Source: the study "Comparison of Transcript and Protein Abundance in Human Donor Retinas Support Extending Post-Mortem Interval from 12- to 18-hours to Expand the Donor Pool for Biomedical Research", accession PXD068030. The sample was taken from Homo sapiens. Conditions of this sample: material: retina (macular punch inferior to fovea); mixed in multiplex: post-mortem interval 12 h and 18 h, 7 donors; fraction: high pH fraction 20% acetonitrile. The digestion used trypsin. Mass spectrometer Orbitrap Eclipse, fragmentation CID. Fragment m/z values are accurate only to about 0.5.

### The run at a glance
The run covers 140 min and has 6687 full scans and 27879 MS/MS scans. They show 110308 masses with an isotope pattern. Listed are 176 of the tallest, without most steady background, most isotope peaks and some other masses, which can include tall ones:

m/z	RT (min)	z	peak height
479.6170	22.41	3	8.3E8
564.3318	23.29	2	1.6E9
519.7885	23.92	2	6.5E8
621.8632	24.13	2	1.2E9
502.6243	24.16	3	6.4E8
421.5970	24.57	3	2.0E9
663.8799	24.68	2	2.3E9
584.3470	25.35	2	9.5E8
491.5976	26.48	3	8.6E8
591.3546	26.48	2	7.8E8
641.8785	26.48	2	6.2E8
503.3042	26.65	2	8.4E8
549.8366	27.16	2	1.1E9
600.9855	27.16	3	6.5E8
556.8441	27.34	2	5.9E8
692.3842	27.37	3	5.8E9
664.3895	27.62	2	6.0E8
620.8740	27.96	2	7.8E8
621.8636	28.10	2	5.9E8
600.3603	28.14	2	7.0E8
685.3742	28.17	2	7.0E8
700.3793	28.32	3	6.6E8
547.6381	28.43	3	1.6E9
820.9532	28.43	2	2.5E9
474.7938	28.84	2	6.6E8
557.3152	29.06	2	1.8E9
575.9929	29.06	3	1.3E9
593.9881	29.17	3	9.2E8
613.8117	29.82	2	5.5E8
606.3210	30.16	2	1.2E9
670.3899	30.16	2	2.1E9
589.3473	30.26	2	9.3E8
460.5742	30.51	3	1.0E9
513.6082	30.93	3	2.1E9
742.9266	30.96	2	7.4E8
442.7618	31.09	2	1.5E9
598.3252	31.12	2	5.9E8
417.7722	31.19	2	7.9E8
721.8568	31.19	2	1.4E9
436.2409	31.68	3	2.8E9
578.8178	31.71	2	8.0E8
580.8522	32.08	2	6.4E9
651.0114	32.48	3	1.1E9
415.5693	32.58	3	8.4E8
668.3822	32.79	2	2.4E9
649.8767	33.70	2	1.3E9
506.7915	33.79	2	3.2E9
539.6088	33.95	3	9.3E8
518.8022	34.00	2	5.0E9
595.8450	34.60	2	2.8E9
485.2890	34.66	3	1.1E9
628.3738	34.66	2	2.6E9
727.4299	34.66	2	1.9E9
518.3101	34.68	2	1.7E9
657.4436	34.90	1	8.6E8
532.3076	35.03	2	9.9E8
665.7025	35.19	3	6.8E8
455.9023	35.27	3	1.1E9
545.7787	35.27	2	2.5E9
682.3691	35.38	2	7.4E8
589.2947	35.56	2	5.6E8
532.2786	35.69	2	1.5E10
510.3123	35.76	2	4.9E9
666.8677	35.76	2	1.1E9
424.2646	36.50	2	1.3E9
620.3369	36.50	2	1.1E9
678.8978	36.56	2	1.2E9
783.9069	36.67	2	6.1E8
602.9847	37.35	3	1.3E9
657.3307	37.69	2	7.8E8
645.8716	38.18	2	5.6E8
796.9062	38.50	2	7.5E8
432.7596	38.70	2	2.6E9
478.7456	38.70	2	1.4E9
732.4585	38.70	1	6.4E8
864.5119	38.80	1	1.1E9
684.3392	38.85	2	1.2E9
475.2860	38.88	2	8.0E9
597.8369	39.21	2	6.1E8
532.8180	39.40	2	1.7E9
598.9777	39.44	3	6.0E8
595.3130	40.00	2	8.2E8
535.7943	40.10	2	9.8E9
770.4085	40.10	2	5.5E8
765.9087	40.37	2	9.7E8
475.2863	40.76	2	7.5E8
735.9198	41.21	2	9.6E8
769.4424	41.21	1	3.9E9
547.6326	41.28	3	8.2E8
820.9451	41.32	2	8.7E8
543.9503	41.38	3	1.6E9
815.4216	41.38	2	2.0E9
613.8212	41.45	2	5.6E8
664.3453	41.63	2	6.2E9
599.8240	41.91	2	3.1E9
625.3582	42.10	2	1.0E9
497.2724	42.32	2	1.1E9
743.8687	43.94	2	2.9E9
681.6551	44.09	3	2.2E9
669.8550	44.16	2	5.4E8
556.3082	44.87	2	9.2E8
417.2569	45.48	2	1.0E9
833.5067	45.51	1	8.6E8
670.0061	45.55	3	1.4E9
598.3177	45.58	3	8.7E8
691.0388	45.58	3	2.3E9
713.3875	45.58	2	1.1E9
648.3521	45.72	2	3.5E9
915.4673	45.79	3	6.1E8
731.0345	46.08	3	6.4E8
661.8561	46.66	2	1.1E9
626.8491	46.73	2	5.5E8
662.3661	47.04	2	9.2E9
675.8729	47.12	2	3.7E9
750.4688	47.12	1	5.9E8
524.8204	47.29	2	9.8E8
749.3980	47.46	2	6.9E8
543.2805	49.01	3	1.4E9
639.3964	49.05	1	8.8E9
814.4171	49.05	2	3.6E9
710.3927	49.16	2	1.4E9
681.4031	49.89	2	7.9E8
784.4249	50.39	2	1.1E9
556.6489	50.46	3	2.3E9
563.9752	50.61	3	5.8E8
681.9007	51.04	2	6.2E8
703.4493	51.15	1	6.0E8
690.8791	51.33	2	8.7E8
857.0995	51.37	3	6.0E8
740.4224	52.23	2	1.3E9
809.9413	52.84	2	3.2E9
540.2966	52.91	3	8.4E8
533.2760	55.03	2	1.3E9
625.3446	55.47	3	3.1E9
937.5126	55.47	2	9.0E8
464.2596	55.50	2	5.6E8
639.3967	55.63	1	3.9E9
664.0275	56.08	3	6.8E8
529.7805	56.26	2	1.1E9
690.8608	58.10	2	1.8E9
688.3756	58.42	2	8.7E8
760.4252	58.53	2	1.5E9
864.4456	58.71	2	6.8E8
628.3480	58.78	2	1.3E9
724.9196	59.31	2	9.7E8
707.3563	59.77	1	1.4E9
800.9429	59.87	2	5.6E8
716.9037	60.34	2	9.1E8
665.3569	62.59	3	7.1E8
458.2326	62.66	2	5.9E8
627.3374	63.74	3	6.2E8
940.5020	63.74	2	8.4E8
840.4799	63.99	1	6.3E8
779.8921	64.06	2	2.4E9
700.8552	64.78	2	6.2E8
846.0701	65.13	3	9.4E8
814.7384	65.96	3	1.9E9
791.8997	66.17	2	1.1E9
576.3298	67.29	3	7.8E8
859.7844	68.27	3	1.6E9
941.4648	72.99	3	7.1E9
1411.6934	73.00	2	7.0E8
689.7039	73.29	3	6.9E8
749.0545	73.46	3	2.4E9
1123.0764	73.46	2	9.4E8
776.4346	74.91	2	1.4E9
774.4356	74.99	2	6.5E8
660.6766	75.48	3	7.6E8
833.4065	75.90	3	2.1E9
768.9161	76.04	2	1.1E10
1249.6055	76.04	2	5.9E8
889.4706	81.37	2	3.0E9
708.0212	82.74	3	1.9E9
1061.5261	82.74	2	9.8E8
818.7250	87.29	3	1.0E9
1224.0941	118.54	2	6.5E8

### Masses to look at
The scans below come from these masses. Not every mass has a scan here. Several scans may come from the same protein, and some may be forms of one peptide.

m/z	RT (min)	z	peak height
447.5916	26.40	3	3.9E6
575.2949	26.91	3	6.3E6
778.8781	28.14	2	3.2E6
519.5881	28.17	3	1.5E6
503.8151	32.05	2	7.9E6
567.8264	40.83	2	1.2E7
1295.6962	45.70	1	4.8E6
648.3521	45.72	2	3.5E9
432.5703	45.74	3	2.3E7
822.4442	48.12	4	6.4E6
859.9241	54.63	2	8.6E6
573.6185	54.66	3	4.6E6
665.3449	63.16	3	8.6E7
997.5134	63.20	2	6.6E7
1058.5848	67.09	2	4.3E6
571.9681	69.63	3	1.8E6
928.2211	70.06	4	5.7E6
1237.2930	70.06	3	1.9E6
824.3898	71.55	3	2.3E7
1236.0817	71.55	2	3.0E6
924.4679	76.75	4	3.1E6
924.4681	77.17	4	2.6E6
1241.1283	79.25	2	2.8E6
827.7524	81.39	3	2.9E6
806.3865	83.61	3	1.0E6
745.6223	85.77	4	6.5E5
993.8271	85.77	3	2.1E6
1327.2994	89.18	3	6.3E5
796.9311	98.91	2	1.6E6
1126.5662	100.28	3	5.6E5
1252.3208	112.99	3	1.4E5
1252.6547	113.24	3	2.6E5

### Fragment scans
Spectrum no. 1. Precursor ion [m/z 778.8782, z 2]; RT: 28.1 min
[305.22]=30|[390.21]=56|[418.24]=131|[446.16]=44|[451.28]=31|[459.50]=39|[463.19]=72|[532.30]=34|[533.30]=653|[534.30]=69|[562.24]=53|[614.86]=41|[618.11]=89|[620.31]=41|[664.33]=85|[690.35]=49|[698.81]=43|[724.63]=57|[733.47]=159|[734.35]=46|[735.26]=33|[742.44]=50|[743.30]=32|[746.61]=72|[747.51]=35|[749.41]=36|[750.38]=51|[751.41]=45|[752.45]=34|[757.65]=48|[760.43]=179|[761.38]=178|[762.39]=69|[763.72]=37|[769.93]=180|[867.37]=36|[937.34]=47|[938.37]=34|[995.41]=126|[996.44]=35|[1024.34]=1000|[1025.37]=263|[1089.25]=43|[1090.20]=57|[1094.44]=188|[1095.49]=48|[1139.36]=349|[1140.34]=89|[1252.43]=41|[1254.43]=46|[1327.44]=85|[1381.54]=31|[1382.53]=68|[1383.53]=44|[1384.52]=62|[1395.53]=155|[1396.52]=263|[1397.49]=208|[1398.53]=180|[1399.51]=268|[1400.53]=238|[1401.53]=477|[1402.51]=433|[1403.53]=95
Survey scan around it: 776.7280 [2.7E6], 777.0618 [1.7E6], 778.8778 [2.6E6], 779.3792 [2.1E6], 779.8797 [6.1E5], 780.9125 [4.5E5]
Marked peaks: y3 +C(+57.02)QR (463.19); y4 +V (562.24); y5 +Q (690.35); y7 +C(+57.02)S (937.34); y8 +S (1024.34); y9 +D (1139.36); b1 +(+304.21)-I (418.24); b2 +D (533.30); b3 +S (620.31); b5 +C(+57.02)S (867.37); b6 +Q (995.41); b7 +V (1094.44); b8 +C(+57.02) (1254.43); b9 +Q (1382.53); y3-NH3 (446.16); a1 (390.21); precursor-H2O^2+ (769.93); b2 M+1 (534.30); y7 M+1 (938.37); b6 M+1 (996.44); y8 M+1 (1025.37); b7 M+1 (1095.49); y9 M+1 (1140.34); b9 M+1 (1383.53)
What it could be: {"(+304.21)-IDSC(+57.02)SQVC(+57.02)QR": 0.99}
Source protein: Isoform 3 of Microtubule-associated protein 4 (MAP4, P27816-3)

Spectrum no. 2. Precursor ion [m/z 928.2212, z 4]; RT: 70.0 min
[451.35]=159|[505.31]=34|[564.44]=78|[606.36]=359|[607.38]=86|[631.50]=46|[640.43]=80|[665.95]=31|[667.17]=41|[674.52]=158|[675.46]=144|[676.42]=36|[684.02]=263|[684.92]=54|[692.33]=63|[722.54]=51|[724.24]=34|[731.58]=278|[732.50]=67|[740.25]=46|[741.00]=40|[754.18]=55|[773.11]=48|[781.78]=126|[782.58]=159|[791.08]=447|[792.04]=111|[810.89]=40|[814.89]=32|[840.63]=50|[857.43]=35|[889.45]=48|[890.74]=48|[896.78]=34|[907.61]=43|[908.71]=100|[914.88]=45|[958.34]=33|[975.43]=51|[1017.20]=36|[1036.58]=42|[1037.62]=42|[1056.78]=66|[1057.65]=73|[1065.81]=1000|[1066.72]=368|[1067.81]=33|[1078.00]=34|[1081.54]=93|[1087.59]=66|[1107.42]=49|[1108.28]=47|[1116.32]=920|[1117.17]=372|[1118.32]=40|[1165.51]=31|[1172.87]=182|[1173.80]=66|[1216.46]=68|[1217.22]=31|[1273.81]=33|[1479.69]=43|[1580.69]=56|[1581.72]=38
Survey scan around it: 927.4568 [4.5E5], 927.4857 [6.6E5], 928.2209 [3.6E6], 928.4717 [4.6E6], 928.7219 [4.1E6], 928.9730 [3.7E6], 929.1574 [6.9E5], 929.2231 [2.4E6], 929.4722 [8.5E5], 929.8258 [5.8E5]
Marked peaks: y1 +K(+304.21) (451.35); y2 +L (564.44); y16^2+ (1017.20); y17^2+ +P (1065.81); y18^2+ +T (1116.32); y19^2+ +I (1172.87); y20^2+ +S (1216.46); b2 +(+304.21)-EA (505.31); b3 +T (606.36); b6 +PGE (889.45); b7 +M(+15.99) (1036.58); b8 +E (1165.51); b9^2+ +N (640.43); b10^2+ +S (684.02); b11 +I (1479.69); b12 +T (1580.69); b12^2+ (791.08); y3-H2O (674.52); y14^2+ or y5 (908.71); b3 M+1 (607.38); b12 M+1 (1581.72)
What it could be: {"(+304.21)-EATPGEM(+15.99)ENSITPGC(+57.02)PVIGVVNDNSEQLK(+304.21)": 0.98}
Source protein: Isoform 3 of Microtubule-associated protein 4 (MAP4, P27816-3)

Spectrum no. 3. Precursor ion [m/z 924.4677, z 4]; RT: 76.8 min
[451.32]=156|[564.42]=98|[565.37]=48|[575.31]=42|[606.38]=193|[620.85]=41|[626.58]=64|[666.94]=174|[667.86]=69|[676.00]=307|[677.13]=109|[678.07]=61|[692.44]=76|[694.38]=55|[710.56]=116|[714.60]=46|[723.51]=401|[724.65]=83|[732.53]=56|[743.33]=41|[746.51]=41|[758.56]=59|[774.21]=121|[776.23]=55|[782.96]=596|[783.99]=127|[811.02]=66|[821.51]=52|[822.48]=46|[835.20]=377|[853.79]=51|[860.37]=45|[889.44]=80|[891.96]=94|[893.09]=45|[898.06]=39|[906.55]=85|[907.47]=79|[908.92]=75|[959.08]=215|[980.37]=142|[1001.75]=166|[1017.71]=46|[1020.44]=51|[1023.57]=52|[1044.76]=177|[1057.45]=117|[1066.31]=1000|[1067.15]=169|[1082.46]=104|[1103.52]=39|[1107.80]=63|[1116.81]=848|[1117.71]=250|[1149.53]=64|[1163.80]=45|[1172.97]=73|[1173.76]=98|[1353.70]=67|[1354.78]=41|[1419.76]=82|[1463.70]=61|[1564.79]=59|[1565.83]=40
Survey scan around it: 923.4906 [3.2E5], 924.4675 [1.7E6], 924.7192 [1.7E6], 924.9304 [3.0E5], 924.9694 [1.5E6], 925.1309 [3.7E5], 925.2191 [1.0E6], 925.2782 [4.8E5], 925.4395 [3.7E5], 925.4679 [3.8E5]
Relative to scan 2, this peptide measures about 15.01 Da lighter. Shared peaks include scan 2's b3, b6, y1, y2, y17^2+ and y18^2+.
Marked peaks: y1 +K(+304.21) (451.32); y2 +L (564.42); y3 +Q (692.44); y4 +E (821.51); y6 +N(+0.98)S (1023.57); y12^2+ (811.02); y14^2+ +PV (908.92); y16^2+ +GC(+57.02) (1017.71); y17^2+ +P (1066.31); y18^2+ +T (1116.81); b3 +(+304.21)-EAT (606.38); b6 +PGE (889.44); b7 +M (1020.44); b8 +E (1149.53); b10^2+ +NS (676.00); b11 +I (1463.70); b12 +T (1564.79); b12^2+ (782.96); y2 M+1 (565.37); b12 M+1 (1565.83)
What it could be: {"(+304.21)-EATPGEMENSITPGC(+57.02)PVIGVVNDN(+0.98)SEQLK(+304.21)": 0.70, "(+304.21)-EATPGEMENSITPGC(+57.02)PVIGVVN(+0.98)DNSEQLK(+304.21)": 0.15}
Localization is not certain.
Source protein: Isoform 3 of Microtubule-associated protein 4 (MAP4, P27816-3)

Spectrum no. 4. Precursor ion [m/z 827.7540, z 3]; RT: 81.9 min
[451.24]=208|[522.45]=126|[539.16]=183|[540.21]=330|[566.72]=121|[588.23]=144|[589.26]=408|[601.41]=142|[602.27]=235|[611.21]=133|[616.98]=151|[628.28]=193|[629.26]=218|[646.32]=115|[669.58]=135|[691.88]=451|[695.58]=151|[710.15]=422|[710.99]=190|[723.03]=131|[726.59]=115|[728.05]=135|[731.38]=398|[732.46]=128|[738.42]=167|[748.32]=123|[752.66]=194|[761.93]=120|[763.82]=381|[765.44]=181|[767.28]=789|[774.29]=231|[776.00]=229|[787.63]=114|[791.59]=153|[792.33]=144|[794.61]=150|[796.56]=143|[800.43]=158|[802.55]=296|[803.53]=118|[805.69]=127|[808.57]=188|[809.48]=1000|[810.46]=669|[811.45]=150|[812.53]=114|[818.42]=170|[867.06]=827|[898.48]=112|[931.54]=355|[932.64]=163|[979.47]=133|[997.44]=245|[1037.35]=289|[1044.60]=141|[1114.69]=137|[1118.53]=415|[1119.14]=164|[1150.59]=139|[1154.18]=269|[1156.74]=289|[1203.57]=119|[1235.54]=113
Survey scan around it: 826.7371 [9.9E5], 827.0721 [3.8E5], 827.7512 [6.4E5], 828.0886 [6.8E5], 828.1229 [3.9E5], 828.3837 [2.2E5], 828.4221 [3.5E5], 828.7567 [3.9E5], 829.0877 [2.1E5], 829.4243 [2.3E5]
Marked peaks: y5 (602.27); y6 +E (731.38); y8 +TV (931.54); y9 +I (1044.60); y13^2+ (723.03); b6 (1037.35); b7 +L (1150.59); b11^2+ (776.00); b17^2+ (1118.53); b18^2+ +A (1154.18); b13-H2O^2+ (867.06); y6 M+1 (732.46); y8 M+1 (932.64)
What it could be: {"(+304.21)-WNTDN(+0.98)TLGTEITVEDQLAR": 0.55, "(+304.21)-WN(+0.98)TDNTLGTEITVEDQLAR": 0.15}
Localization is not certain.
Source protein: Non-selective voltage-gated ion channel VDAC1 (VDAC1, P21796), if the peptide is right

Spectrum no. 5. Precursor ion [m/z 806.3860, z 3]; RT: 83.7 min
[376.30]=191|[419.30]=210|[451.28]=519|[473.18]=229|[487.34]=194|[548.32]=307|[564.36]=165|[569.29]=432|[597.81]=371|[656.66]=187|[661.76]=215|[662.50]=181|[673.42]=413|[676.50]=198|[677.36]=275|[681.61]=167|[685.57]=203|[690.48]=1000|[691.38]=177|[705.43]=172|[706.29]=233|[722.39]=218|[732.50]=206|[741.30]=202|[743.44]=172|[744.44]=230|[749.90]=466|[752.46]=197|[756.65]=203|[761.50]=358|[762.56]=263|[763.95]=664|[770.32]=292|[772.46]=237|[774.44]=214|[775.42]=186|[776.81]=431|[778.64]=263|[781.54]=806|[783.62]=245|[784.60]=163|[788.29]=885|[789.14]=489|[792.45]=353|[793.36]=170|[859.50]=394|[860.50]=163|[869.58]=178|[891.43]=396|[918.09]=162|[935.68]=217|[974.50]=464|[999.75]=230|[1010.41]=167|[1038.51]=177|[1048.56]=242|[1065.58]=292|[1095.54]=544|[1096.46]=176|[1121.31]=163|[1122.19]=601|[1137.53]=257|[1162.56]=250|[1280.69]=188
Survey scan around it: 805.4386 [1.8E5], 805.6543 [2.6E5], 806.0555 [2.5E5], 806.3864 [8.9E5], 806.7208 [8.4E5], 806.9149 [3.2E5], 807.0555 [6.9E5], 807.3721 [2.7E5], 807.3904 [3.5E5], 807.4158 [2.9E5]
Marked peaks: y3 +MIR (419.30); y4 +E (548.32); y5 +E (677.36); y6 +N(+0.98) (792.45); y7 +V (891.43); y8 +F (1038.51); y9 +G (1095.54); y11 +GQ (1280.69); y12^2+ +Y (722.39); b1 +(+304.21)-A (376.30); b4 +PEA (673.42); b5 +W (859.50); b6 +D (974.50); b7 +Y (1137.53); b9^2+ +GQ (661.76); b10^2+ +G (690.48); b11^2+ +F (763.95); b14^2+ +VN(+0.98)E (935.68); b16^2+ +EM (1065.58); b17^2+ +I (1122.19); y6 M+1 (793.36); b5 M+1 (860.50); y9 M+1 (1096.46)
What it could be: {"(+304.21)-APEAWDYGQGFVN(+0.98)EEMIR": 0.98}
Source protein: NADH-cytochrome b5 reductase 3 (CYB5R3, P00387)

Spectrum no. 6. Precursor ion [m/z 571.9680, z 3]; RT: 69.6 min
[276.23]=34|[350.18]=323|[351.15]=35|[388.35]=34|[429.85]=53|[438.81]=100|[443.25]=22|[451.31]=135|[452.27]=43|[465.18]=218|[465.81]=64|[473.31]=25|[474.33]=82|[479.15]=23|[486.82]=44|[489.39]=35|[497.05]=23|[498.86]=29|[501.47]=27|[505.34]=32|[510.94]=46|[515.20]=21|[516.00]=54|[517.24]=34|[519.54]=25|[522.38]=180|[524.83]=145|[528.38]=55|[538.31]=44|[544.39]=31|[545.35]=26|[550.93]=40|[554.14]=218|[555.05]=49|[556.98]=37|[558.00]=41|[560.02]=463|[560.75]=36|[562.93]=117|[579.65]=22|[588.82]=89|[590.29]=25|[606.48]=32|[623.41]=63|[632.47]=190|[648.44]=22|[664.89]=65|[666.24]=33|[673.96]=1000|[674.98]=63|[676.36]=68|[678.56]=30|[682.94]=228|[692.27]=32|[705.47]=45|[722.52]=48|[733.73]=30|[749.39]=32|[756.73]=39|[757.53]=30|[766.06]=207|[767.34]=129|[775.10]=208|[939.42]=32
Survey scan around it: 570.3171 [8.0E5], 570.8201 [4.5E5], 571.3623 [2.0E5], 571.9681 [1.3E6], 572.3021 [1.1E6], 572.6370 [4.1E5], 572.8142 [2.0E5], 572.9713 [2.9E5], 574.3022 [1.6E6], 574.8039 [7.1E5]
Marked peaks: y3 +PSF (350.18); y4 +T (451.31); y5 +S (538.31); y6 +Q (666.24); y7 +T (767.34); y9 +TA (939.42); b3 +(+304.21)-EIE (676.36); b5^2+ +VT (438.81); b6^2+ +A (474.33); b7^2+ +T (524.83); b8^2+ +Q (588.82); b9^2+ +S (632.47); b10^2+ +T (682.94); b12^2+ +PS (775.10); b6-H2O^2+ (465.18); b10-H2O^2+ (673.96); b12-H2O^2+ (766.06); y3 M+1 (351.15); y4 M+1 (452.27)
What it could be: {"(+304.21)-EIEVTATQSTPSF": 0.90}
Source protein: Isoform 3 of Microtubule-associated protein 4 (MAP4, P27816-3)

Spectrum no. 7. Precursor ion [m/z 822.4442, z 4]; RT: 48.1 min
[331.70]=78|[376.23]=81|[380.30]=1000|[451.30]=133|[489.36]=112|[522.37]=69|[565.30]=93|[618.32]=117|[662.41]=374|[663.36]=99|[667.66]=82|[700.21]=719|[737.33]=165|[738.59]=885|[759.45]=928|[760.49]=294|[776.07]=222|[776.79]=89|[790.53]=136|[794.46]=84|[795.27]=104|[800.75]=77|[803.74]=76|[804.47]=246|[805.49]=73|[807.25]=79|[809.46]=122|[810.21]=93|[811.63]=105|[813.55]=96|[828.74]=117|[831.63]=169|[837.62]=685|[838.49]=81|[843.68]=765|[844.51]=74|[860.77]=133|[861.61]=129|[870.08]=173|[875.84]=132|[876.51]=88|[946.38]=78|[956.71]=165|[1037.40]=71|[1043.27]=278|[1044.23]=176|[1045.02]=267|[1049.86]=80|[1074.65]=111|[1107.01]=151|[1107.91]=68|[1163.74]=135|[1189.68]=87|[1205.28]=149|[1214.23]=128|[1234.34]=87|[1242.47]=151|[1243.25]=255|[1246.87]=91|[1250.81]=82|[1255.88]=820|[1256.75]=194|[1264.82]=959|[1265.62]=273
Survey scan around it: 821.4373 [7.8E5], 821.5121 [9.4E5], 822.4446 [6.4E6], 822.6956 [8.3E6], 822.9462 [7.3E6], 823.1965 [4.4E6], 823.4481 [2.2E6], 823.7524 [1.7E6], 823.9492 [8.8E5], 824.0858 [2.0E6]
Marked peaks: y1 +K(+304.21) (451.30); y2 +N (565.30); y3 +P (662.41); y3^2+ (331.70); y4 +P (759.45); y4^2+ (380.30); y7 +ITT (1074.65); y8 +D (1189.68); y25^3+ (956.71); b7^2+ (522.37); b18^3+ (700.21); b19^2+ +D (1107.01); b19^3+ (738.59); b20^2+ +I (1163.74); b21^2+ +T (1214.23); b22^2+ +T (1264.82); b22^3+ (843.68); b25^3+ +PPN (946.38); b21-H2O^2+ (1205.28); b22-H2O^2+ (1255.88); y3 M+1 (663.36); y4 M+1 (760.49)
What it could be: {"(+304.21)-DGIARPEEGRPVVSGTGN(+0.98)DITTPPNK(+304.21)": 0.35}
Source protein: Isoform 3 of Microtubule-associated protein 4 (MAP4, P27816-3), if the peptide is right

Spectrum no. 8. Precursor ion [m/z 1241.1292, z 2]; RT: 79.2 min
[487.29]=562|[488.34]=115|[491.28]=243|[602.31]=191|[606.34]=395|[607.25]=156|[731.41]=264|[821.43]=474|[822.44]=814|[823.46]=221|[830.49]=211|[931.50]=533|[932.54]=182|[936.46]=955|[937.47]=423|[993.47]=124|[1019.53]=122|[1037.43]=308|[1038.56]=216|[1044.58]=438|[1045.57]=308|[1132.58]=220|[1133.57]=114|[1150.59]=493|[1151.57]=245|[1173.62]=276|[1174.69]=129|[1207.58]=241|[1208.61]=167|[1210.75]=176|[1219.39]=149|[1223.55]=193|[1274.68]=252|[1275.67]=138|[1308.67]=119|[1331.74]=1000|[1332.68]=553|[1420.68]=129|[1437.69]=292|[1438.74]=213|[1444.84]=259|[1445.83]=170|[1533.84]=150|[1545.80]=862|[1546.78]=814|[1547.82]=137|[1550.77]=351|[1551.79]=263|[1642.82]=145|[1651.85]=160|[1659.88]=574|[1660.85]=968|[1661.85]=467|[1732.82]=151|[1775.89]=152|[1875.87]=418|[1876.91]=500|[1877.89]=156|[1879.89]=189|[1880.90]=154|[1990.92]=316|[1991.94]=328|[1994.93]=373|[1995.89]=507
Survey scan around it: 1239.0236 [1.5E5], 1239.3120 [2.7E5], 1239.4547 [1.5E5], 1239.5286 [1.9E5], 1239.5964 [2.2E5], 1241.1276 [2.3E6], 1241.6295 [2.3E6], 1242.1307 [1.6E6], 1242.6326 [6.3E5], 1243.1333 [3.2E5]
Marked peaks: y4 (487.29); y5 +D (602.31); y6 +E (731.41); y7 +V (830.49); y8 +T (931.50); y9 +I (1044.58); y10 +E (1173.62); y11 +T (1274.68); y12 +G (1331.74); y13 +L (1444.84); y14 +T (1545.80); y15 +N (1659.88); y17 +TD (1875.87); y18 +N(+0.98) (1990.92); b1 +(+304.21)-W (491.28); b2 +N(+0.98) (606.34); b4 +TD (822.44); b5 +N (936.46); b6 +T (1037.43); b7 +L (1150.59); b8 +G (1207.58); b9 +T (1308.67); b10 +E (1437.69); b11 +I (1550.77); b12 +T (1651.85); b14 +VE (1879.89); b15 +D (1994.93); y15-NH3 (1642.82); b6-H2O (1019.53); b7-H2O (1132.58); b10-NH3 (1420.68); b11-NH3 (1533.84); b13-H2O (1732.82); y4 M+1 (488.34); b2 M+1 (607.25); b4 M+1 (823.46); y8 M+1 (932.54); b5 M+1 (937.47); b6 M+1 (1038.56); y9 M+1 (1045.57); b7 M+1 (1151.57); y10 M+1 (1174.69); b8 M+1 (1208.61); y11 M+1 (1275.67); y12 M+1 (1332.68); b10 M+1 (1438.74); y13 M+1 (1445.83); y14 M+1 (1546.78); b11 M+1 (1551.79); y17 M+1 (1876.91); b14 M+1 (1880.90); y18 M+1 (1991.94); b15 M+1 (1995.89)
What it could be: {"(+304.21)-WN(+0.98)TDNTLGTEITVEDQLAR": 0.55, "(+304.21)-WNTDN(+0.98)TLGTEITVEDQLAR": 0.45}
Localization is not certain.
Source protein: Non-selective voltage-gated ion channel VDAC1 (VDAC1, P21796)

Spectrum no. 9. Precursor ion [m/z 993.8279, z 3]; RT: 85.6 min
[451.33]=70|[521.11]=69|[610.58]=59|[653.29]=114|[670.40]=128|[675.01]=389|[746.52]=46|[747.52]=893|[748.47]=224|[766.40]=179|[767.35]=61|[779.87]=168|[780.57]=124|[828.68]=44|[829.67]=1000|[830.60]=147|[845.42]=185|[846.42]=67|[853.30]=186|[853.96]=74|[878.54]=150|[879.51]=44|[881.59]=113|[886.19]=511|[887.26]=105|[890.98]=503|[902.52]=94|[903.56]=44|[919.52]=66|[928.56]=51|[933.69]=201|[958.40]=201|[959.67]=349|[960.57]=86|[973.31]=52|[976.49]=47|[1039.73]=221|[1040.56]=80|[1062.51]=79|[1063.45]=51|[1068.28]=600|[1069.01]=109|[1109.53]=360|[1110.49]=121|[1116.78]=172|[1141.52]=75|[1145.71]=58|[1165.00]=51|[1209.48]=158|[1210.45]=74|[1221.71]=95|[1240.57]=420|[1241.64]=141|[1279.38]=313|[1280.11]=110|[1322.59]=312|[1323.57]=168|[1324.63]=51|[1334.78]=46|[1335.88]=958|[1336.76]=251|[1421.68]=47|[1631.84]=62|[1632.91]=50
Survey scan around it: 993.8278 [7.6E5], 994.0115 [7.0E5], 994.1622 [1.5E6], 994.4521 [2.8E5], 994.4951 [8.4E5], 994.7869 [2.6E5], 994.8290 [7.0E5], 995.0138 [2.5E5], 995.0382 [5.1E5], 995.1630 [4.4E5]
Marked peaks: y7 (845.42); y8 +G (902.52); y9 +C(+57.02) (1062.51); y10 +M(+15.99) (1209.48); y11 +L (1322.59); y12 +V (1421.68); y14 +PL (1631.84); b3 +(+304.21)-DHL (670.40); b8^2+ (610.58); b9^2+ +E (675.01); b11^2+ +PL (779.87); b12^2+ +V (829.67); b13^2+ +L (886.19); b14^2+ +M(+15.99) (959.67); b15^2+ +C(+57.02) (1039.73); b16^2+ +G (1068.28); b17^2+ +P (1116.78); b18^2+ +P (1165.00); b20^2+ +PM (1279.38); b21^2+ +I (1335.88); y8 M+1 (903.56); y9 M+1 (1063.45); y10 M+1 (1210.45); y11 M+1 (1323.57); y14 M+1 (1632.91)
What it could be: {"(+304.21)-DHLPPPEEEPLVLM(+15.99)C(+57.02)GPPPMIQY": 0.99}
Source protein: NADH-cytochrome b5 reductase 3 (CYB5R3, P00387)

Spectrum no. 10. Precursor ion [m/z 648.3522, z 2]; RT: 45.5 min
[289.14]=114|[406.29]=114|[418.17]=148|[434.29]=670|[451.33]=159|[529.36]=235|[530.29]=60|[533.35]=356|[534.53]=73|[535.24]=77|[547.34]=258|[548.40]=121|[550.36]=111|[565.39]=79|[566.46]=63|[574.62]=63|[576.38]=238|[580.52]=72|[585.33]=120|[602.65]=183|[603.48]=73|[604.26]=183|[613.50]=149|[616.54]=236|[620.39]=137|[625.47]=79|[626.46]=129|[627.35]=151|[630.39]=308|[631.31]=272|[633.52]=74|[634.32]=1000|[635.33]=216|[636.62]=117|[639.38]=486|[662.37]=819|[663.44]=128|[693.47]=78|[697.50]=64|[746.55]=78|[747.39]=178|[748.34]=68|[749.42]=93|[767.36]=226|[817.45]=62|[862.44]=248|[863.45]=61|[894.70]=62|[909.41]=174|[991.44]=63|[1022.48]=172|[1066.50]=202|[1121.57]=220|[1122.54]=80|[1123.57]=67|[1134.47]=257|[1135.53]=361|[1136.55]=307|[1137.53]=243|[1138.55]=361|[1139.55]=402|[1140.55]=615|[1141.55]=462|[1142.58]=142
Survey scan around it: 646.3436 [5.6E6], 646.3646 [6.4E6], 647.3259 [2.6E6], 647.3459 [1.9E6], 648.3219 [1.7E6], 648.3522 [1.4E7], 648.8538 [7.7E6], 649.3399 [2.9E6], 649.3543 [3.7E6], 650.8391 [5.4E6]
Marked peaks: y5 (634.32); y7 +LD (862.44); b1 +(+304.21)-E (434.29); b3 +LD (662.37); b5 +SC(+57.02) (909.41); b6 +L (1022.48); b7 +V (1121.57); b2-H2O (529.36); a1 (406.29); b2 or y4 (547.34); b4 or y6 (749.42); precursor-H2O^2+ (639.38); y5 M+1 (635.33); b3 M+1 (663.44); y7 M+1 (863.45); b7 M+1 (1122.54)
What it could be: {"(+304.21)-ELDSC(+57.02)LVR": 0.99}
Source protein: Golgin subfamily A member 4 (GOLGA4, Q13439)

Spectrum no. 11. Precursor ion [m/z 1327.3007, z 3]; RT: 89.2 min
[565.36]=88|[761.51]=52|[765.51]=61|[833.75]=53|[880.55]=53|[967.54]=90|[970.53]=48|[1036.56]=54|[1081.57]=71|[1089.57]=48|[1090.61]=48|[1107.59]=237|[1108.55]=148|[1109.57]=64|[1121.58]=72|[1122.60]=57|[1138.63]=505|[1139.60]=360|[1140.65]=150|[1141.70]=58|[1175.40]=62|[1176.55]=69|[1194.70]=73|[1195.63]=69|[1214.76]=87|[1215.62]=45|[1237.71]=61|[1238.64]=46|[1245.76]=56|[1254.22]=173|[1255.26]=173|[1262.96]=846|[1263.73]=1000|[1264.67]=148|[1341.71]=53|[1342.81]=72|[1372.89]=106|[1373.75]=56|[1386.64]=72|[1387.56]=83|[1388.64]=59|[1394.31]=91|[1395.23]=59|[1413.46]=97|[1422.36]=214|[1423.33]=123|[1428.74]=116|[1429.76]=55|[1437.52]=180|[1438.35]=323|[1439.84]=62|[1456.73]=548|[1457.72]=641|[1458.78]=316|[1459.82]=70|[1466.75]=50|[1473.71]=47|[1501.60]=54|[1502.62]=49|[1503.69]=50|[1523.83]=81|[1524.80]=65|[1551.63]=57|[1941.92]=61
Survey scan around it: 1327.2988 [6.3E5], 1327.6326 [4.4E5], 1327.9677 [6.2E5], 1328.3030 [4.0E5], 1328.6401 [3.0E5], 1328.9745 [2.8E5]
Marked peaks: y2 +NK(+304.21) (565.36); y4 +SL (765.51); y5 +D (880.55); y6 +S (967.54); y7 +N (1081.57); y8 +G (1138.63); y9 +V (1237.71); y21^2+ (1262.96); y24^2+ +SFD (1437.52); b4 (761.51); b7 +SST (1036.56); b8 +A (1107.59); b9 +S (1194.70); b10 +F (1341.71); b11 +D (1456.73); y8-NH3 (1121.58); b8-H2O (1089.57); b9-H2O (1176.55); a11 or y24-NH3^2+ (1428.74); b8 M+1 (1108.55); y8-NH3 M+1 (1122.60); y8 M+1 (1139.60); b9 M+1 (1195.63); y9 M+1 (1238.64)
What it could be: {"(+304.21)-LDLDSSTASFDPPSDMDSEAEDLVGNSDSLNK(+304.21)": 0.90}
Source protein: Golgin subfamily A member 4 (GOLGA4, Q13439)

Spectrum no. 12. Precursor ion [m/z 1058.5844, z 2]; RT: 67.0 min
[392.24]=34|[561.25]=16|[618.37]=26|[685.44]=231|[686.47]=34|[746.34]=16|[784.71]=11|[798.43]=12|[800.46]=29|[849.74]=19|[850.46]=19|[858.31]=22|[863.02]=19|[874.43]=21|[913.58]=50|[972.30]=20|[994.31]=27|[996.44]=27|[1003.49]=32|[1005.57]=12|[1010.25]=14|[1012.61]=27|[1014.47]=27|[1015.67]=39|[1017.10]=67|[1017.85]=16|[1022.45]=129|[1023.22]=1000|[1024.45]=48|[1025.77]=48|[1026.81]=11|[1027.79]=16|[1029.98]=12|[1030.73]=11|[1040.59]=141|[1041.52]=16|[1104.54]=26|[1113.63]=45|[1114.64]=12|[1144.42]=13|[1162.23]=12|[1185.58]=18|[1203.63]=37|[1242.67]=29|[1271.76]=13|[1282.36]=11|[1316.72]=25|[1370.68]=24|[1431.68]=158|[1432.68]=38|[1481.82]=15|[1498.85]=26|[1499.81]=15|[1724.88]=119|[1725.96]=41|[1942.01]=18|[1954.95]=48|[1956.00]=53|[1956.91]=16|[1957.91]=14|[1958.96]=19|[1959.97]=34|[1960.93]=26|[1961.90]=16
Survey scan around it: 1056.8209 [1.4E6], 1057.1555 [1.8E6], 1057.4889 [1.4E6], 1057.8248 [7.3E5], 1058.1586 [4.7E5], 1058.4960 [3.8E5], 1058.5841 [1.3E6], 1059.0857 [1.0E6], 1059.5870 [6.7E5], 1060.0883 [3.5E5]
Marked peaks: y6 (685.44); y7 +D (800.46); y8 +L (913.58); y9 +V (1012.61); y10 +T (1113.63); y11 +E (1242.67); y12 +Q (1370.68); y13 +Q (1498.85); y15 +PE (1724.88); b1 +(+304.21)-S (392.24); b3 +PE (618.37); b4 +Q (746.34); b5 +Q (874.43); b6 +E (1003.49); b7 +T (1104.54); b8 +V (1203.63); b9 +L (1316.72); b10 +D (1431.68); b15 (1942.01); b8-H2O (1185.58); y6 M+1 (686.47); y10 M+1 (1114.64); b10 M+1 (1432.68); y13 M+1 (1499.81); y15 M+1 (1725.96)
What it could be: {"(+304.21)-SPEQQETVLDGNLIIR": 0.99}
Source protein: Inter-alpha-trypsin inhibitor heavy chain H4 (ITIH4, Q14624)

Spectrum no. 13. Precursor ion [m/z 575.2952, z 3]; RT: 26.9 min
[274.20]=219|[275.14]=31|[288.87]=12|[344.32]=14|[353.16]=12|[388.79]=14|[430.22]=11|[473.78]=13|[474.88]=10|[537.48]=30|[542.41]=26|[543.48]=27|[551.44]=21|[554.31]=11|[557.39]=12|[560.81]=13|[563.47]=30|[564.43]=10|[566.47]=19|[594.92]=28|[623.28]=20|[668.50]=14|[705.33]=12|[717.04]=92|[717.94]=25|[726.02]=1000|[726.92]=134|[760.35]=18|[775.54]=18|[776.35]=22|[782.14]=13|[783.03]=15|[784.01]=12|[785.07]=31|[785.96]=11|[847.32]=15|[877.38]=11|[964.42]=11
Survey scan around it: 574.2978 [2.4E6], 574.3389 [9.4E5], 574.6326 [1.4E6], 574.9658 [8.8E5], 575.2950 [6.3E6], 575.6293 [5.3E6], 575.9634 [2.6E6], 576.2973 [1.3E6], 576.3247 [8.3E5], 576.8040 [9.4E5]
Marked peaks: y2 +VR (274.20); y6 (760.35); b5 (776.35); b8^2+ +TSH (551.44); b9^2+ +S (594.92); b11^2+ +FD (726.02); b8-H2O^2+ (542.41); b11-H2O^2+ (717.04)
What it could be: {"(+304.21)-GNTQATSHSFDVR": 0.99}
Source protein: Protein odr-4 homolog (ODR4, Q5SWX8)

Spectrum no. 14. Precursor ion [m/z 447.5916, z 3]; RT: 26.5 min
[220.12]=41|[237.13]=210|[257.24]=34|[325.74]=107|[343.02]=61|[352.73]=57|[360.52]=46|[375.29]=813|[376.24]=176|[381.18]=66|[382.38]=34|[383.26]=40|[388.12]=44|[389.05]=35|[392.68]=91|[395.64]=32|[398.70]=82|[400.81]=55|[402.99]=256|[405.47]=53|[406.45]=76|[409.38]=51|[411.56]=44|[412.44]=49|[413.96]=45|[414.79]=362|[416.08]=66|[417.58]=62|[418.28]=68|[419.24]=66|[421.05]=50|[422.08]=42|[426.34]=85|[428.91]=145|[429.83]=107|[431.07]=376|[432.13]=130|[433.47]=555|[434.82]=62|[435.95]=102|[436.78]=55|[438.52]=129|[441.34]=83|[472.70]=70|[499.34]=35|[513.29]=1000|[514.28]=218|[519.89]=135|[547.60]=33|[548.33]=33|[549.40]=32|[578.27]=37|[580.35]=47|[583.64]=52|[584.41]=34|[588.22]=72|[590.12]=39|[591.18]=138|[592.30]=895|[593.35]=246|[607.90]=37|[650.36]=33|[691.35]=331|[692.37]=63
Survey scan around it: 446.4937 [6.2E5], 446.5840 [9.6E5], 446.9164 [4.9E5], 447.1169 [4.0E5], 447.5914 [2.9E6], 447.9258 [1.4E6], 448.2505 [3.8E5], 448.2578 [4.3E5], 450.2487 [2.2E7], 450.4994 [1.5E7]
Marked peaks: nothing assigned
What it could be: no reliable match

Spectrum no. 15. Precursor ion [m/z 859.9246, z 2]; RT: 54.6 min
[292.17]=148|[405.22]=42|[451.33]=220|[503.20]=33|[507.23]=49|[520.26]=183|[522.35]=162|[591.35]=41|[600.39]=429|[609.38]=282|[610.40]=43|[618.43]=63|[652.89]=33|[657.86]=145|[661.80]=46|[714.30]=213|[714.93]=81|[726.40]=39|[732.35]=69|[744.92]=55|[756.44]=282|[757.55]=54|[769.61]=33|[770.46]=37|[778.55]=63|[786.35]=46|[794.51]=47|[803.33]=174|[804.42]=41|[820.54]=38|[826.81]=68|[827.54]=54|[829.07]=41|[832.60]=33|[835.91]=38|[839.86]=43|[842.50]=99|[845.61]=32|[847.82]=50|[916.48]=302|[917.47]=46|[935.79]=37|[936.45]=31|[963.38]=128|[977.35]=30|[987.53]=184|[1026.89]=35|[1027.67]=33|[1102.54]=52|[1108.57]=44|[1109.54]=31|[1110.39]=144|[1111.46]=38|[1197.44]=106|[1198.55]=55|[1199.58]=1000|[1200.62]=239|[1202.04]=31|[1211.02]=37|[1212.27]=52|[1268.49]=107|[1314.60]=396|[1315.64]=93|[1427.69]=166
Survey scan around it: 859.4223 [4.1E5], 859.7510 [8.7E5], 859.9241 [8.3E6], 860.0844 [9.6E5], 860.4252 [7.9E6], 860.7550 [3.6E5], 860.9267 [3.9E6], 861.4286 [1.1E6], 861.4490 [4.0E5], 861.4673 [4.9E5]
Marked peaks: y1 +K(+304.21) (451.33); y2 +A (522.35); y3 +S (609.38); y4 +F (756.44); y5 +C(+57.02) (916.48); y6 +A (987.53); y7 +D (1102.54); y8 +P (1199.58); y8^2+ (600.39); y9 +D (1314.60); y9^2+ (657.86); y10 +I (1427.69); y11^2+ +Q (778.55); b2 +YQ (292.17); b3 +I (405.22); b4 +D (520.26); b6 +PD (732.35); b7 +A (803.33); b8 +C(+57.02) (963.38); b9 +F (1110.39); b10 +S (1197.44); b11 +A (1268.49); b4-NH3 (503.20); b7-NH3 (786.35); b6-H2O or y10^2+ (714.30); y3 M+1 (610.40); y4 M+1 (757.55); b7 M+1 (804.42); y5 M+1 (917.47); b9 M+1 (1111.46); b10 M+1 (1198.55); y8 M+1 (1200.62); y9 M+1 (1315.64)
What it could be: {"YQIDPDAC(+57.02)FSAK(+304.21)": 0.99}
Source protein: Non-selective voltage-gated ion channel VDAC1 (VDAC1, P21796)

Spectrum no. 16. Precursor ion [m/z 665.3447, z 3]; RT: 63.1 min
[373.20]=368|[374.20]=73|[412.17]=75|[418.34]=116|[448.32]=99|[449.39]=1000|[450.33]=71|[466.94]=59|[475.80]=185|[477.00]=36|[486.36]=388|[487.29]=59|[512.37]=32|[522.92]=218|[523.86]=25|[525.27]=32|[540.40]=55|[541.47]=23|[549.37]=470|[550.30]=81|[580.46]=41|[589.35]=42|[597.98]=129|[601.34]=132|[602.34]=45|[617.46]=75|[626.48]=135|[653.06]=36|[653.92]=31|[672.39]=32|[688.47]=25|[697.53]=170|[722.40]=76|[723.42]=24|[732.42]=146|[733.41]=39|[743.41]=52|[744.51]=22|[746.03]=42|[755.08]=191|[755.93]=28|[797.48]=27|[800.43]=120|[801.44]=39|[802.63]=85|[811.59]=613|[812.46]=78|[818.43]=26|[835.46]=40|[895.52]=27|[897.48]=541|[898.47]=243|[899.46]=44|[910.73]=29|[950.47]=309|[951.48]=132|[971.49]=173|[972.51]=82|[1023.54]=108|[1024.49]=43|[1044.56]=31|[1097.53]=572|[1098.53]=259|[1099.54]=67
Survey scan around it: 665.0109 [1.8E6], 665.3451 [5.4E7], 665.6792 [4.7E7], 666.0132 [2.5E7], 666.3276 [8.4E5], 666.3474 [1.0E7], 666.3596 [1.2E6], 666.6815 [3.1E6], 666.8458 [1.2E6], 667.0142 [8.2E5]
Marked peaks: y3 +PTR (373.20); y4 +I (486.36); y5 +D (601.34); y6 +A (672.39); y7 +A (743.41); y8 +G (800.43); y9 +P (897.48); y9^2+ (449.39); y10 +F (1044.56); y10^2+ (522.92); y11^2+ +D (580.46); b4 (722.40); b5 +L (835.46); b5^2+ (418.34); b6 +D (950.47); b6^2+ (475.80); b7 +F (1097.53); b7^2+ (549.37); b8^2+ +P (597.98); b9^2+ +G (626.48); b11^2+ +AA (697.53); b12^2+ +D (755.08); b13^2+ +I (811.59); b5-NH3 (818.43); y3 M+1 (374.20); y4 M+1 (487.29); y5 M+1 (602.34); b4 M+1 (723.42); y7 M+1 (744.51); y8 M+1 (801.44); y9 M+1 (898.47); b6 M+1 (951.48); b7 M+1 (1098.53)
What it could be: {"(+304.21)-SQSDLDFPGAADIPTR": 0.99}
Source protein: Isoform 3 of Microtubule-associated protein 4 (MAP4, P27816-3)

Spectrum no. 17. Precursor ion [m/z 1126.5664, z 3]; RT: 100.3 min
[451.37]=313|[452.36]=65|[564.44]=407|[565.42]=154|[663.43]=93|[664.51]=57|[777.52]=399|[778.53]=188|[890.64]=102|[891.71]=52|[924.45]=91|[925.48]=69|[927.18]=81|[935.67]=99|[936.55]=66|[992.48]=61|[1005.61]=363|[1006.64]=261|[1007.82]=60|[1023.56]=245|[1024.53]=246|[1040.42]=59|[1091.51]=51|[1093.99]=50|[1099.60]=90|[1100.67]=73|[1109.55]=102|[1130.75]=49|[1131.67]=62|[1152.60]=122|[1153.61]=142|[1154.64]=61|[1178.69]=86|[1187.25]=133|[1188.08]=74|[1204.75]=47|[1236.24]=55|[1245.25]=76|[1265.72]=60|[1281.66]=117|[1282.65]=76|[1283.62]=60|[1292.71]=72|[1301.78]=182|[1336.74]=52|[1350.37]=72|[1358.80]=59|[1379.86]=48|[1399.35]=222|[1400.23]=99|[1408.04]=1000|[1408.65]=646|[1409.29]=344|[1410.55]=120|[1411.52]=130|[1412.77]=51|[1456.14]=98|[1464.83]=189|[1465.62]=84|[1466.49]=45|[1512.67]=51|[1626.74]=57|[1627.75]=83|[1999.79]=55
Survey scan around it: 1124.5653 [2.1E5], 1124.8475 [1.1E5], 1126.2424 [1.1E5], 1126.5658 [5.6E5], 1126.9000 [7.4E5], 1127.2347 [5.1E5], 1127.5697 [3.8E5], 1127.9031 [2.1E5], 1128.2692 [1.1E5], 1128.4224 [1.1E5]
Marked peaks: y1 +K(+304.21) (451.37); y2 +L (564.44); y3 +V (663.43); y4 +N (777.52); y5 +L (890.64); y6 +D (1005.61); y8 +FI (1265.72); y9 +N (1379.86); b5 (924.45); b6 +V (1023.56); b7 +E (1152.60); b8 +E (1281.66); b9 +E (1410.55); b11 +TD (1626.74); b13^2+ +NE (935.67); b16^2+ +ENF (1130.75); b17^2+ +I (1187.25); b21^2+ (1408.04); y1 M+1 (452.36); y2 M+1 (565.42); y4 M+1 (778.53); y5 M+1 (891.71); y6 M+1 (1006.64); b8 M+1 (1282.65); b9 M+1 (1411.52)
What it could be: {"(+304.21)-VDEEFVEEETDNEENFIDLNVLK(+304.21)": 0.99}
Source protein: Intraflagellar transport protein 57 homolog (IFT57, Q9NWB7)

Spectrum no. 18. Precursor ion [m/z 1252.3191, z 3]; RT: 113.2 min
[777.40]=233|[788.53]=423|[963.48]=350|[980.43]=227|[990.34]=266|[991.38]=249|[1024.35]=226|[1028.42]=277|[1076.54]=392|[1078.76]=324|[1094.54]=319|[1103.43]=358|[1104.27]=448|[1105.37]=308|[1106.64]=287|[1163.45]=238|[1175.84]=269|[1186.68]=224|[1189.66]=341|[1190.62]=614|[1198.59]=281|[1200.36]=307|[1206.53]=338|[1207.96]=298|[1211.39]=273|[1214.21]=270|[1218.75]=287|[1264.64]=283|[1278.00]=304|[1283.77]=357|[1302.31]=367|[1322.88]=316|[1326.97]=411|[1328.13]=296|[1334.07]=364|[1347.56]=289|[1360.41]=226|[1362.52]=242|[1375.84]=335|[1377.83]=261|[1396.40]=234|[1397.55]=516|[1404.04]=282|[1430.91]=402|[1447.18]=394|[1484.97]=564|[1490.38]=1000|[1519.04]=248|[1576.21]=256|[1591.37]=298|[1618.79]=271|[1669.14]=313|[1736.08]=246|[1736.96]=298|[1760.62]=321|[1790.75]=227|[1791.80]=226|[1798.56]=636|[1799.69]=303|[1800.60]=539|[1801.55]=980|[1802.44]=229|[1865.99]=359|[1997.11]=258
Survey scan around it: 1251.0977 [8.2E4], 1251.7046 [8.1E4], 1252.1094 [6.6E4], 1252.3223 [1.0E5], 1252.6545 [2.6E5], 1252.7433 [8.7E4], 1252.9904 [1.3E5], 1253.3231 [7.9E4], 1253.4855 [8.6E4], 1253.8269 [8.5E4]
Marked peaks: y6 (788.53); y9 +AED (1103.43); y12 +EAK(+304.21) (1736.08); y16^2+ (1106.64); y17^2+ +L (1163.45); y19^2+ +IQ (1283.77); b4 (777.40); b6 +AD (963.48); b7 +L (1076.54); b8 +L (1189.66); b10 +IQ (1430.91); b18^2+ (1326.97); b19^2+ +A (1362.52); b26^2+ (1790.75); y12 M+1 (1736.96)
What it could be: {"(+304.21)-DLEDADLLIQLEAFEEAK(+304.21)AEDEEELLR": 0.90}
Source protein: Inverted formin-2 (INF2, Q27J81)

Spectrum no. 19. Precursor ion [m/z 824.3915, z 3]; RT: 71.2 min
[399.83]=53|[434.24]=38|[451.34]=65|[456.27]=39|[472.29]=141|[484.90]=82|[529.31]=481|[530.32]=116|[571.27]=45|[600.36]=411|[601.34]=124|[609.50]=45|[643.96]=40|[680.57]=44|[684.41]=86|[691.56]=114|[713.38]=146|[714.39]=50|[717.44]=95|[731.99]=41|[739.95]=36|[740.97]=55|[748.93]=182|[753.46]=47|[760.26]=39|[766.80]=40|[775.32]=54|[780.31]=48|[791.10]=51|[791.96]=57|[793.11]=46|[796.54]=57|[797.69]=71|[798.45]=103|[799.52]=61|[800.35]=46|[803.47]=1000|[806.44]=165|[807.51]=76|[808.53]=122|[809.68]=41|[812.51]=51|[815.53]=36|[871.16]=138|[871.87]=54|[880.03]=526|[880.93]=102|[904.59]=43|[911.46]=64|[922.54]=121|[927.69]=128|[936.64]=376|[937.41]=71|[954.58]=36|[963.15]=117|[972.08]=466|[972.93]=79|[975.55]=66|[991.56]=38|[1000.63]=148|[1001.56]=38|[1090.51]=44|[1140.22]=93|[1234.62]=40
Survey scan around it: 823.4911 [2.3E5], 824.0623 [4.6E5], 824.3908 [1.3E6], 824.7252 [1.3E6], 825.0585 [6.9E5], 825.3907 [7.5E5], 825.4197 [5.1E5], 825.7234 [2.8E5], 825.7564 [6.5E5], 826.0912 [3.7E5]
Marked peaks: y4 (472.29); y5 +G (529.31); y6 +A (600.36); y7 +I (713.38); y9 +FD (975.55); y10 +D (1090.51); b1 +(+304.21)-E (434.24); b2 +H (571.27); b3 +I (684.41); b4 +N (798.45); b4^2+ (399.83); b5 +L (911.46); b5^2+ (456.27); b6^2+ +G (484.90); b8 +C(+47.98)D (1234.62); b9^2+ +M(+15.99) (691.56); b10^2+ +D (748.93); b12^2+ +FD (880.03); b13^2+ +I (936.64); b14^2+ +A (972.08); b15^2+ +G (1000.63); b13-H2O^2+ (927.69); b14-H2O^2+ (963.15); b18-H2O^2+ (1140.22); y5 M+1 (530.32); y6 M+1 (601.34); y7 M+1 (714.39); b4 M+1 (799.52)
What it could be: {"(+304.21)-EHINLGC(+47.98)DM(+15.99)DFDIAGPSIR": 0.85}
Source protein: Non-selective voltage-gated ion channel VDAC1 (VDAC1, P21796)

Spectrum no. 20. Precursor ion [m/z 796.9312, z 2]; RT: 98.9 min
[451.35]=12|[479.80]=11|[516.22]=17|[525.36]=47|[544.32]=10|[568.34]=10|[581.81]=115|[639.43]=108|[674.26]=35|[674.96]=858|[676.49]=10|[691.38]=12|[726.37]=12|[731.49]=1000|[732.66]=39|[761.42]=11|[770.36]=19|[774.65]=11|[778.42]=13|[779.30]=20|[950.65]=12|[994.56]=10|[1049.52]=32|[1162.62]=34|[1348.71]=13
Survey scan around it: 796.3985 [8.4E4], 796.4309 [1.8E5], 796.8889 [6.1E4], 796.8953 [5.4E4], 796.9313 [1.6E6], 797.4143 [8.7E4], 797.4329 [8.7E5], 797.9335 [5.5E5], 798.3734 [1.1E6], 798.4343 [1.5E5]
Marked peaks: b3 +(+304.21)-QEE (691.38); b6 +VC(+57.02)V (1049.52); b7 +I (1162.62); b7^2+ (581.81); b8^2+ +D (639.43); b9 +A (1348.71); b3-NH3 (674.26)
What it could be: {"(+304.21)-QEEVC(+57.02)VIDALL": 0.90}
Source protein: Inverted formin-2 (INF2, Q27J81)

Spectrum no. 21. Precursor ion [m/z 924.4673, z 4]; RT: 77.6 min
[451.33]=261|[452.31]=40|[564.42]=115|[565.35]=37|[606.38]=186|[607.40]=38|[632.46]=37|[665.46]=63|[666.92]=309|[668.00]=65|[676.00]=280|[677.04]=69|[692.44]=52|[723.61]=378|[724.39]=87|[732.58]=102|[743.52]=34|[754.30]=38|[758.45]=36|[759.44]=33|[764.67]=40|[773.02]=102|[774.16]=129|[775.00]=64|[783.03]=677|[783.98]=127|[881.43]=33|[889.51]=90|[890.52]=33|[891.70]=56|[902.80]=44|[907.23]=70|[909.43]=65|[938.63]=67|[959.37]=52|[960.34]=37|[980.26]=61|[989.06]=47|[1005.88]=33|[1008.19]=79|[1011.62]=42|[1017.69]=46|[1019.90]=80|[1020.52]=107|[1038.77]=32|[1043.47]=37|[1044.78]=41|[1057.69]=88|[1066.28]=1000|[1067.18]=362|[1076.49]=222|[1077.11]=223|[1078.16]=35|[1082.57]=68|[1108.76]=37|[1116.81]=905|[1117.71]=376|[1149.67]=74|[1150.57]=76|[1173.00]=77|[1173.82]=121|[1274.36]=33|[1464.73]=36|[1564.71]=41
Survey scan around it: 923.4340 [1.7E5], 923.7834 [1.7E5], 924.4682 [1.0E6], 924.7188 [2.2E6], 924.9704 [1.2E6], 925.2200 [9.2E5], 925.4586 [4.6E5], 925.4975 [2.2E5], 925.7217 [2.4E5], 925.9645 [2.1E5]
Marked peaks: y1 +K(+304.21) (451.33); y2 +L (564.42); y3 +Q (692.44); y16^2+ (1017.69); y17^2+ +P (1066.28); y18^2+ +T (1116.81); b3 +(+304.21)-EAT (606.38); b6 +PGE (889.51); b7 +M (1020.52); b8 +E (1149.67); b10^2+ +NS (676.00); b12 +IT (1564.71); b12^2+ (783.03); b11^2+ or a5 (732.58); y1 M+1 (452.31); y2 M+1 (565.35); b3 M+1 (607.40)
What it could be: {"(+304.21)-EATPGEMENSITPGC(+57.02)PVIGVVN(+0.98)DNSEQLK(+304.21)": 0.45, "(+304.21)-EATPGEMENSITPGC(+57.02)PVIGVVNDN(+0.98)SEQLK(+304.21)": 0.40}
Localization is not certain.
Source protein: Isoform 3 of Microtubule-associated protein 4 (MAP4, P27816-3)

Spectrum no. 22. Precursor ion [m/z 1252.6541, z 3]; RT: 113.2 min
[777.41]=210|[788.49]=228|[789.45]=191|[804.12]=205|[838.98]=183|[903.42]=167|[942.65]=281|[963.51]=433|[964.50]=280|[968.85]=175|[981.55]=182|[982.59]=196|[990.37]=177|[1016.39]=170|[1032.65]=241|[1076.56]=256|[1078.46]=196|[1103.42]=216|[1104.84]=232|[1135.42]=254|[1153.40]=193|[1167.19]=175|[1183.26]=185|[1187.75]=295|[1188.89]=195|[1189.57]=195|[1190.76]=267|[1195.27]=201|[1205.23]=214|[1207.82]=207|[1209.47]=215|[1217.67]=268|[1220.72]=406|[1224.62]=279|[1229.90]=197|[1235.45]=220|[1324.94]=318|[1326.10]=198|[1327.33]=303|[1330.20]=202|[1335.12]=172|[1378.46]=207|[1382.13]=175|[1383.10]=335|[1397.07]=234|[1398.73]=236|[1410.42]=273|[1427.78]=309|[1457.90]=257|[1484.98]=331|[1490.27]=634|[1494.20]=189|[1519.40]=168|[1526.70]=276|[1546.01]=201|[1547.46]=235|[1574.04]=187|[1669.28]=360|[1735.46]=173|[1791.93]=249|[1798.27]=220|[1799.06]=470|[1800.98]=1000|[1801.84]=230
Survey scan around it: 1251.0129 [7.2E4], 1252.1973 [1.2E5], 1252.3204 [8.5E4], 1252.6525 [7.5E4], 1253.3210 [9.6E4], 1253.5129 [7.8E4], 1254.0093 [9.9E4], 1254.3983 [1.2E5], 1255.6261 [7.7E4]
Marked peaks: y6 (788.49); y7 +D (903.42); y8 +E (1032.65); y9 +A (1103.42); y11^2+ +AK(+304.21) (804.12); y21^2+ (1397.07); y23^2+ +AD (1490.27); y24^2+ +D (1547.46); b4 (777.41); b6 +AD (963.51); b7 +L (1076.56); b8 +L (1189.57); b6 M+1 (964.50)
What it could be: {"(+304.21)-DLEDADLLIQLEAFEEAK(+304.21)AEDEEELLR at M+1": 0.75}
Source protein: Inverted formin-2 (INF2, Q27J81), if the peptide is right

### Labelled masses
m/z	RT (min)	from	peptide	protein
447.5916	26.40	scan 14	unknown	-
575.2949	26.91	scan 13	(+304.21)-GNTQATSHSFDVR	ODR4
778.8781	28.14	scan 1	(+304.21)-IDSC(+57.02)SQVC(+57.02)QR	MAP4
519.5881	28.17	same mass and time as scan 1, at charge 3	(+304.21)-IDSC(+57.02)SQVC(+57.02)QR	MAP4
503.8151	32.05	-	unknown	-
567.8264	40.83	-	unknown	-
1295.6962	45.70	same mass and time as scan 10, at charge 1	(+304.21)-ELDSC(+57.02)LVR	GOLGA4
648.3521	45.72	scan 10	(+304.21)-ELDSC(+57.02)LVR	GOLGA4
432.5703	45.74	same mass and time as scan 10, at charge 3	(+304.21)-ELDSC(+57.02)LVR	GOLGA4
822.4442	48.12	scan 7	(+304.21)-DGIARPEEGRPVVSGTGN(+0.98)DITTPPNK(+304.21) (only a guess)	MAP4, if the peptide is right
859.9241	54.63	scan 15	YQIDPDAC(+57.02)FSAK(+304.21)	VDAC1
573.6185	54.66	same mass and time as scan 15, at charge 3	YQIDPDAC(+57.02)FSAK(+304.21)	VDAC1
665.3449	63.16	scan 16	(+304.21)-SQSDLDFPGAADIPTR	MAP4
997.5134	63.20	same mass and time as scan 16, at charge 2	(+304.21)-SQSDLDFPGAADIPTR	MAP4
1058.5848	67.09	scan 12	(+304.21)-SPEQQETVLDGNLIIR	ITIH4
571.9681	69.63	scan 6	(+304.21)-EIEVTATQSTPSF	MAP4
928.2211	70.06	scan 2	(+304.21)-EATPGEM(+15.99)ENSITPGC(+57.02)PVIGVVNDNSEQLK(+304.21)	MAP4
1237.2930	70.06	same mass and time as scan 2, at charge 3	(+304.21)-EATPGEM(+15.99)ENSITPGC(+57.02)PVIGVVNDNSEQLK(+304.21)	MAP4
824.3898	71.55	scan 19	(+304.21)-EHINLGC(+47.98)DM(+15.99)DFDIAGPSIR	VDAC1
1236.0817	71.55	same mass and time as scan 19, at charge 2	(+304.21)-EHINLGC(+47.98)DM(+15.99)DFDIAGPSIR	VDAC1
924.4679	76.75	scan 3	(+304.21)-EATPGEMENSITPGC(+57.02)PVIGVVNDN(+0.98)SEQLK(+304.21) (site uncertain)	MAP4
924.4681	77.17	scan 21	(+304.21)-EATPGEMENSITPGC(+57.02)PVIGVVN(+0.98)DNSEQLK(+304.21) (site uncertain)	MAP4
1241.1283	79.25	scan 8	(+304.21)-WN(+0.98)TDNTLGTEITVEDQLAR (site uncertain)	VDAC1
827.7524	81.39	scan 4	(+304.21)-WNTDN(+0.98)TLGTEITVEDQLAR (uncertain)	VDAC1, if the peptide is right
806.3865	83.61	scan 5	(+304.21)-APEAWDYGQGFVN(+0.98)EEMIR	CYB5R3
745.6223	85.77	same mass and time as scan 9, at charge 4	(+304.21)-DHLPPPEEEPLVLM(+15.99)C(+57.02)GPPPMIQY	CYB5R3
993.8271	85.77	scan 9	(+304.21)-DHLPPPEEEPLVLM(+15.99)C(+57.02)GPPPMIQY	CYB5R3
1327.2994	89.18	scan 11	(+304.21)-LDLDSSTASFDPPSDMDSEAEDLVGNSDSLNK(+304.21)	GOLGA4
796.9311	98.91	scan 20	(+304.21)-QEEVC(+57.02)VIDALL	INF2
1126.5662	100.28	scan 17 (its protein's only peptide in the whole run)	(+304.21)-VDEEFVEEETDNEENFIDLNVLK(+304.21)	IFT57 (rests on one peptide)
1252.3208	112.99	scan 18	(+304.21)-DLEDADLLIQLEAFEEAK(+304.21)AEDEEELLR	INF2
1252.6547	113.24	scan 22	(+304.21)-DLEDADLLIQLEAFEEAK(+304.21)AEDEEELLR at M+1 (uncertain)	INF2, if the peptide is right

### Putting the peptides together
- Scans 1, 2, 3, 6, 16 and 21: 4 peptides of Isoform 3 of Microtubule-associated protein 4 (MAP4, P27816-3). These scans cover residues 159-174, 200-228, 445-454 and 469-481 of its 539 residues. Scan 7 may belong here too.
- Scans 5 and 9: 2 peptides of NADH-cytochrome b5 reductase 3 (CYB5R3, P00387). These scans cover residues 242-282 of its 301 residues.
- Scans 8, 15 and 19: 3 peptides of Non-selective voltage-gated ion channel VDAC1 (VDAC1, P21796). These scans cover residues 75-93, 121-139 and 225-236 of its 283 residues. Scan 4 may belong here too.
- Scans 10 and 11: 2 peptides of Golgin subfamily A member 4 (GOLGA4, Q13439). These scans cover residues 105-136 and 1858-1865 of its 2230 residues.
- Scans 18 and 20: 2 peptides of Inverted formin-2 (INF2, Q27J81). These scans cover residues 235-261 and 967-977 of its 1249 residues. Scan 22 may belong here too.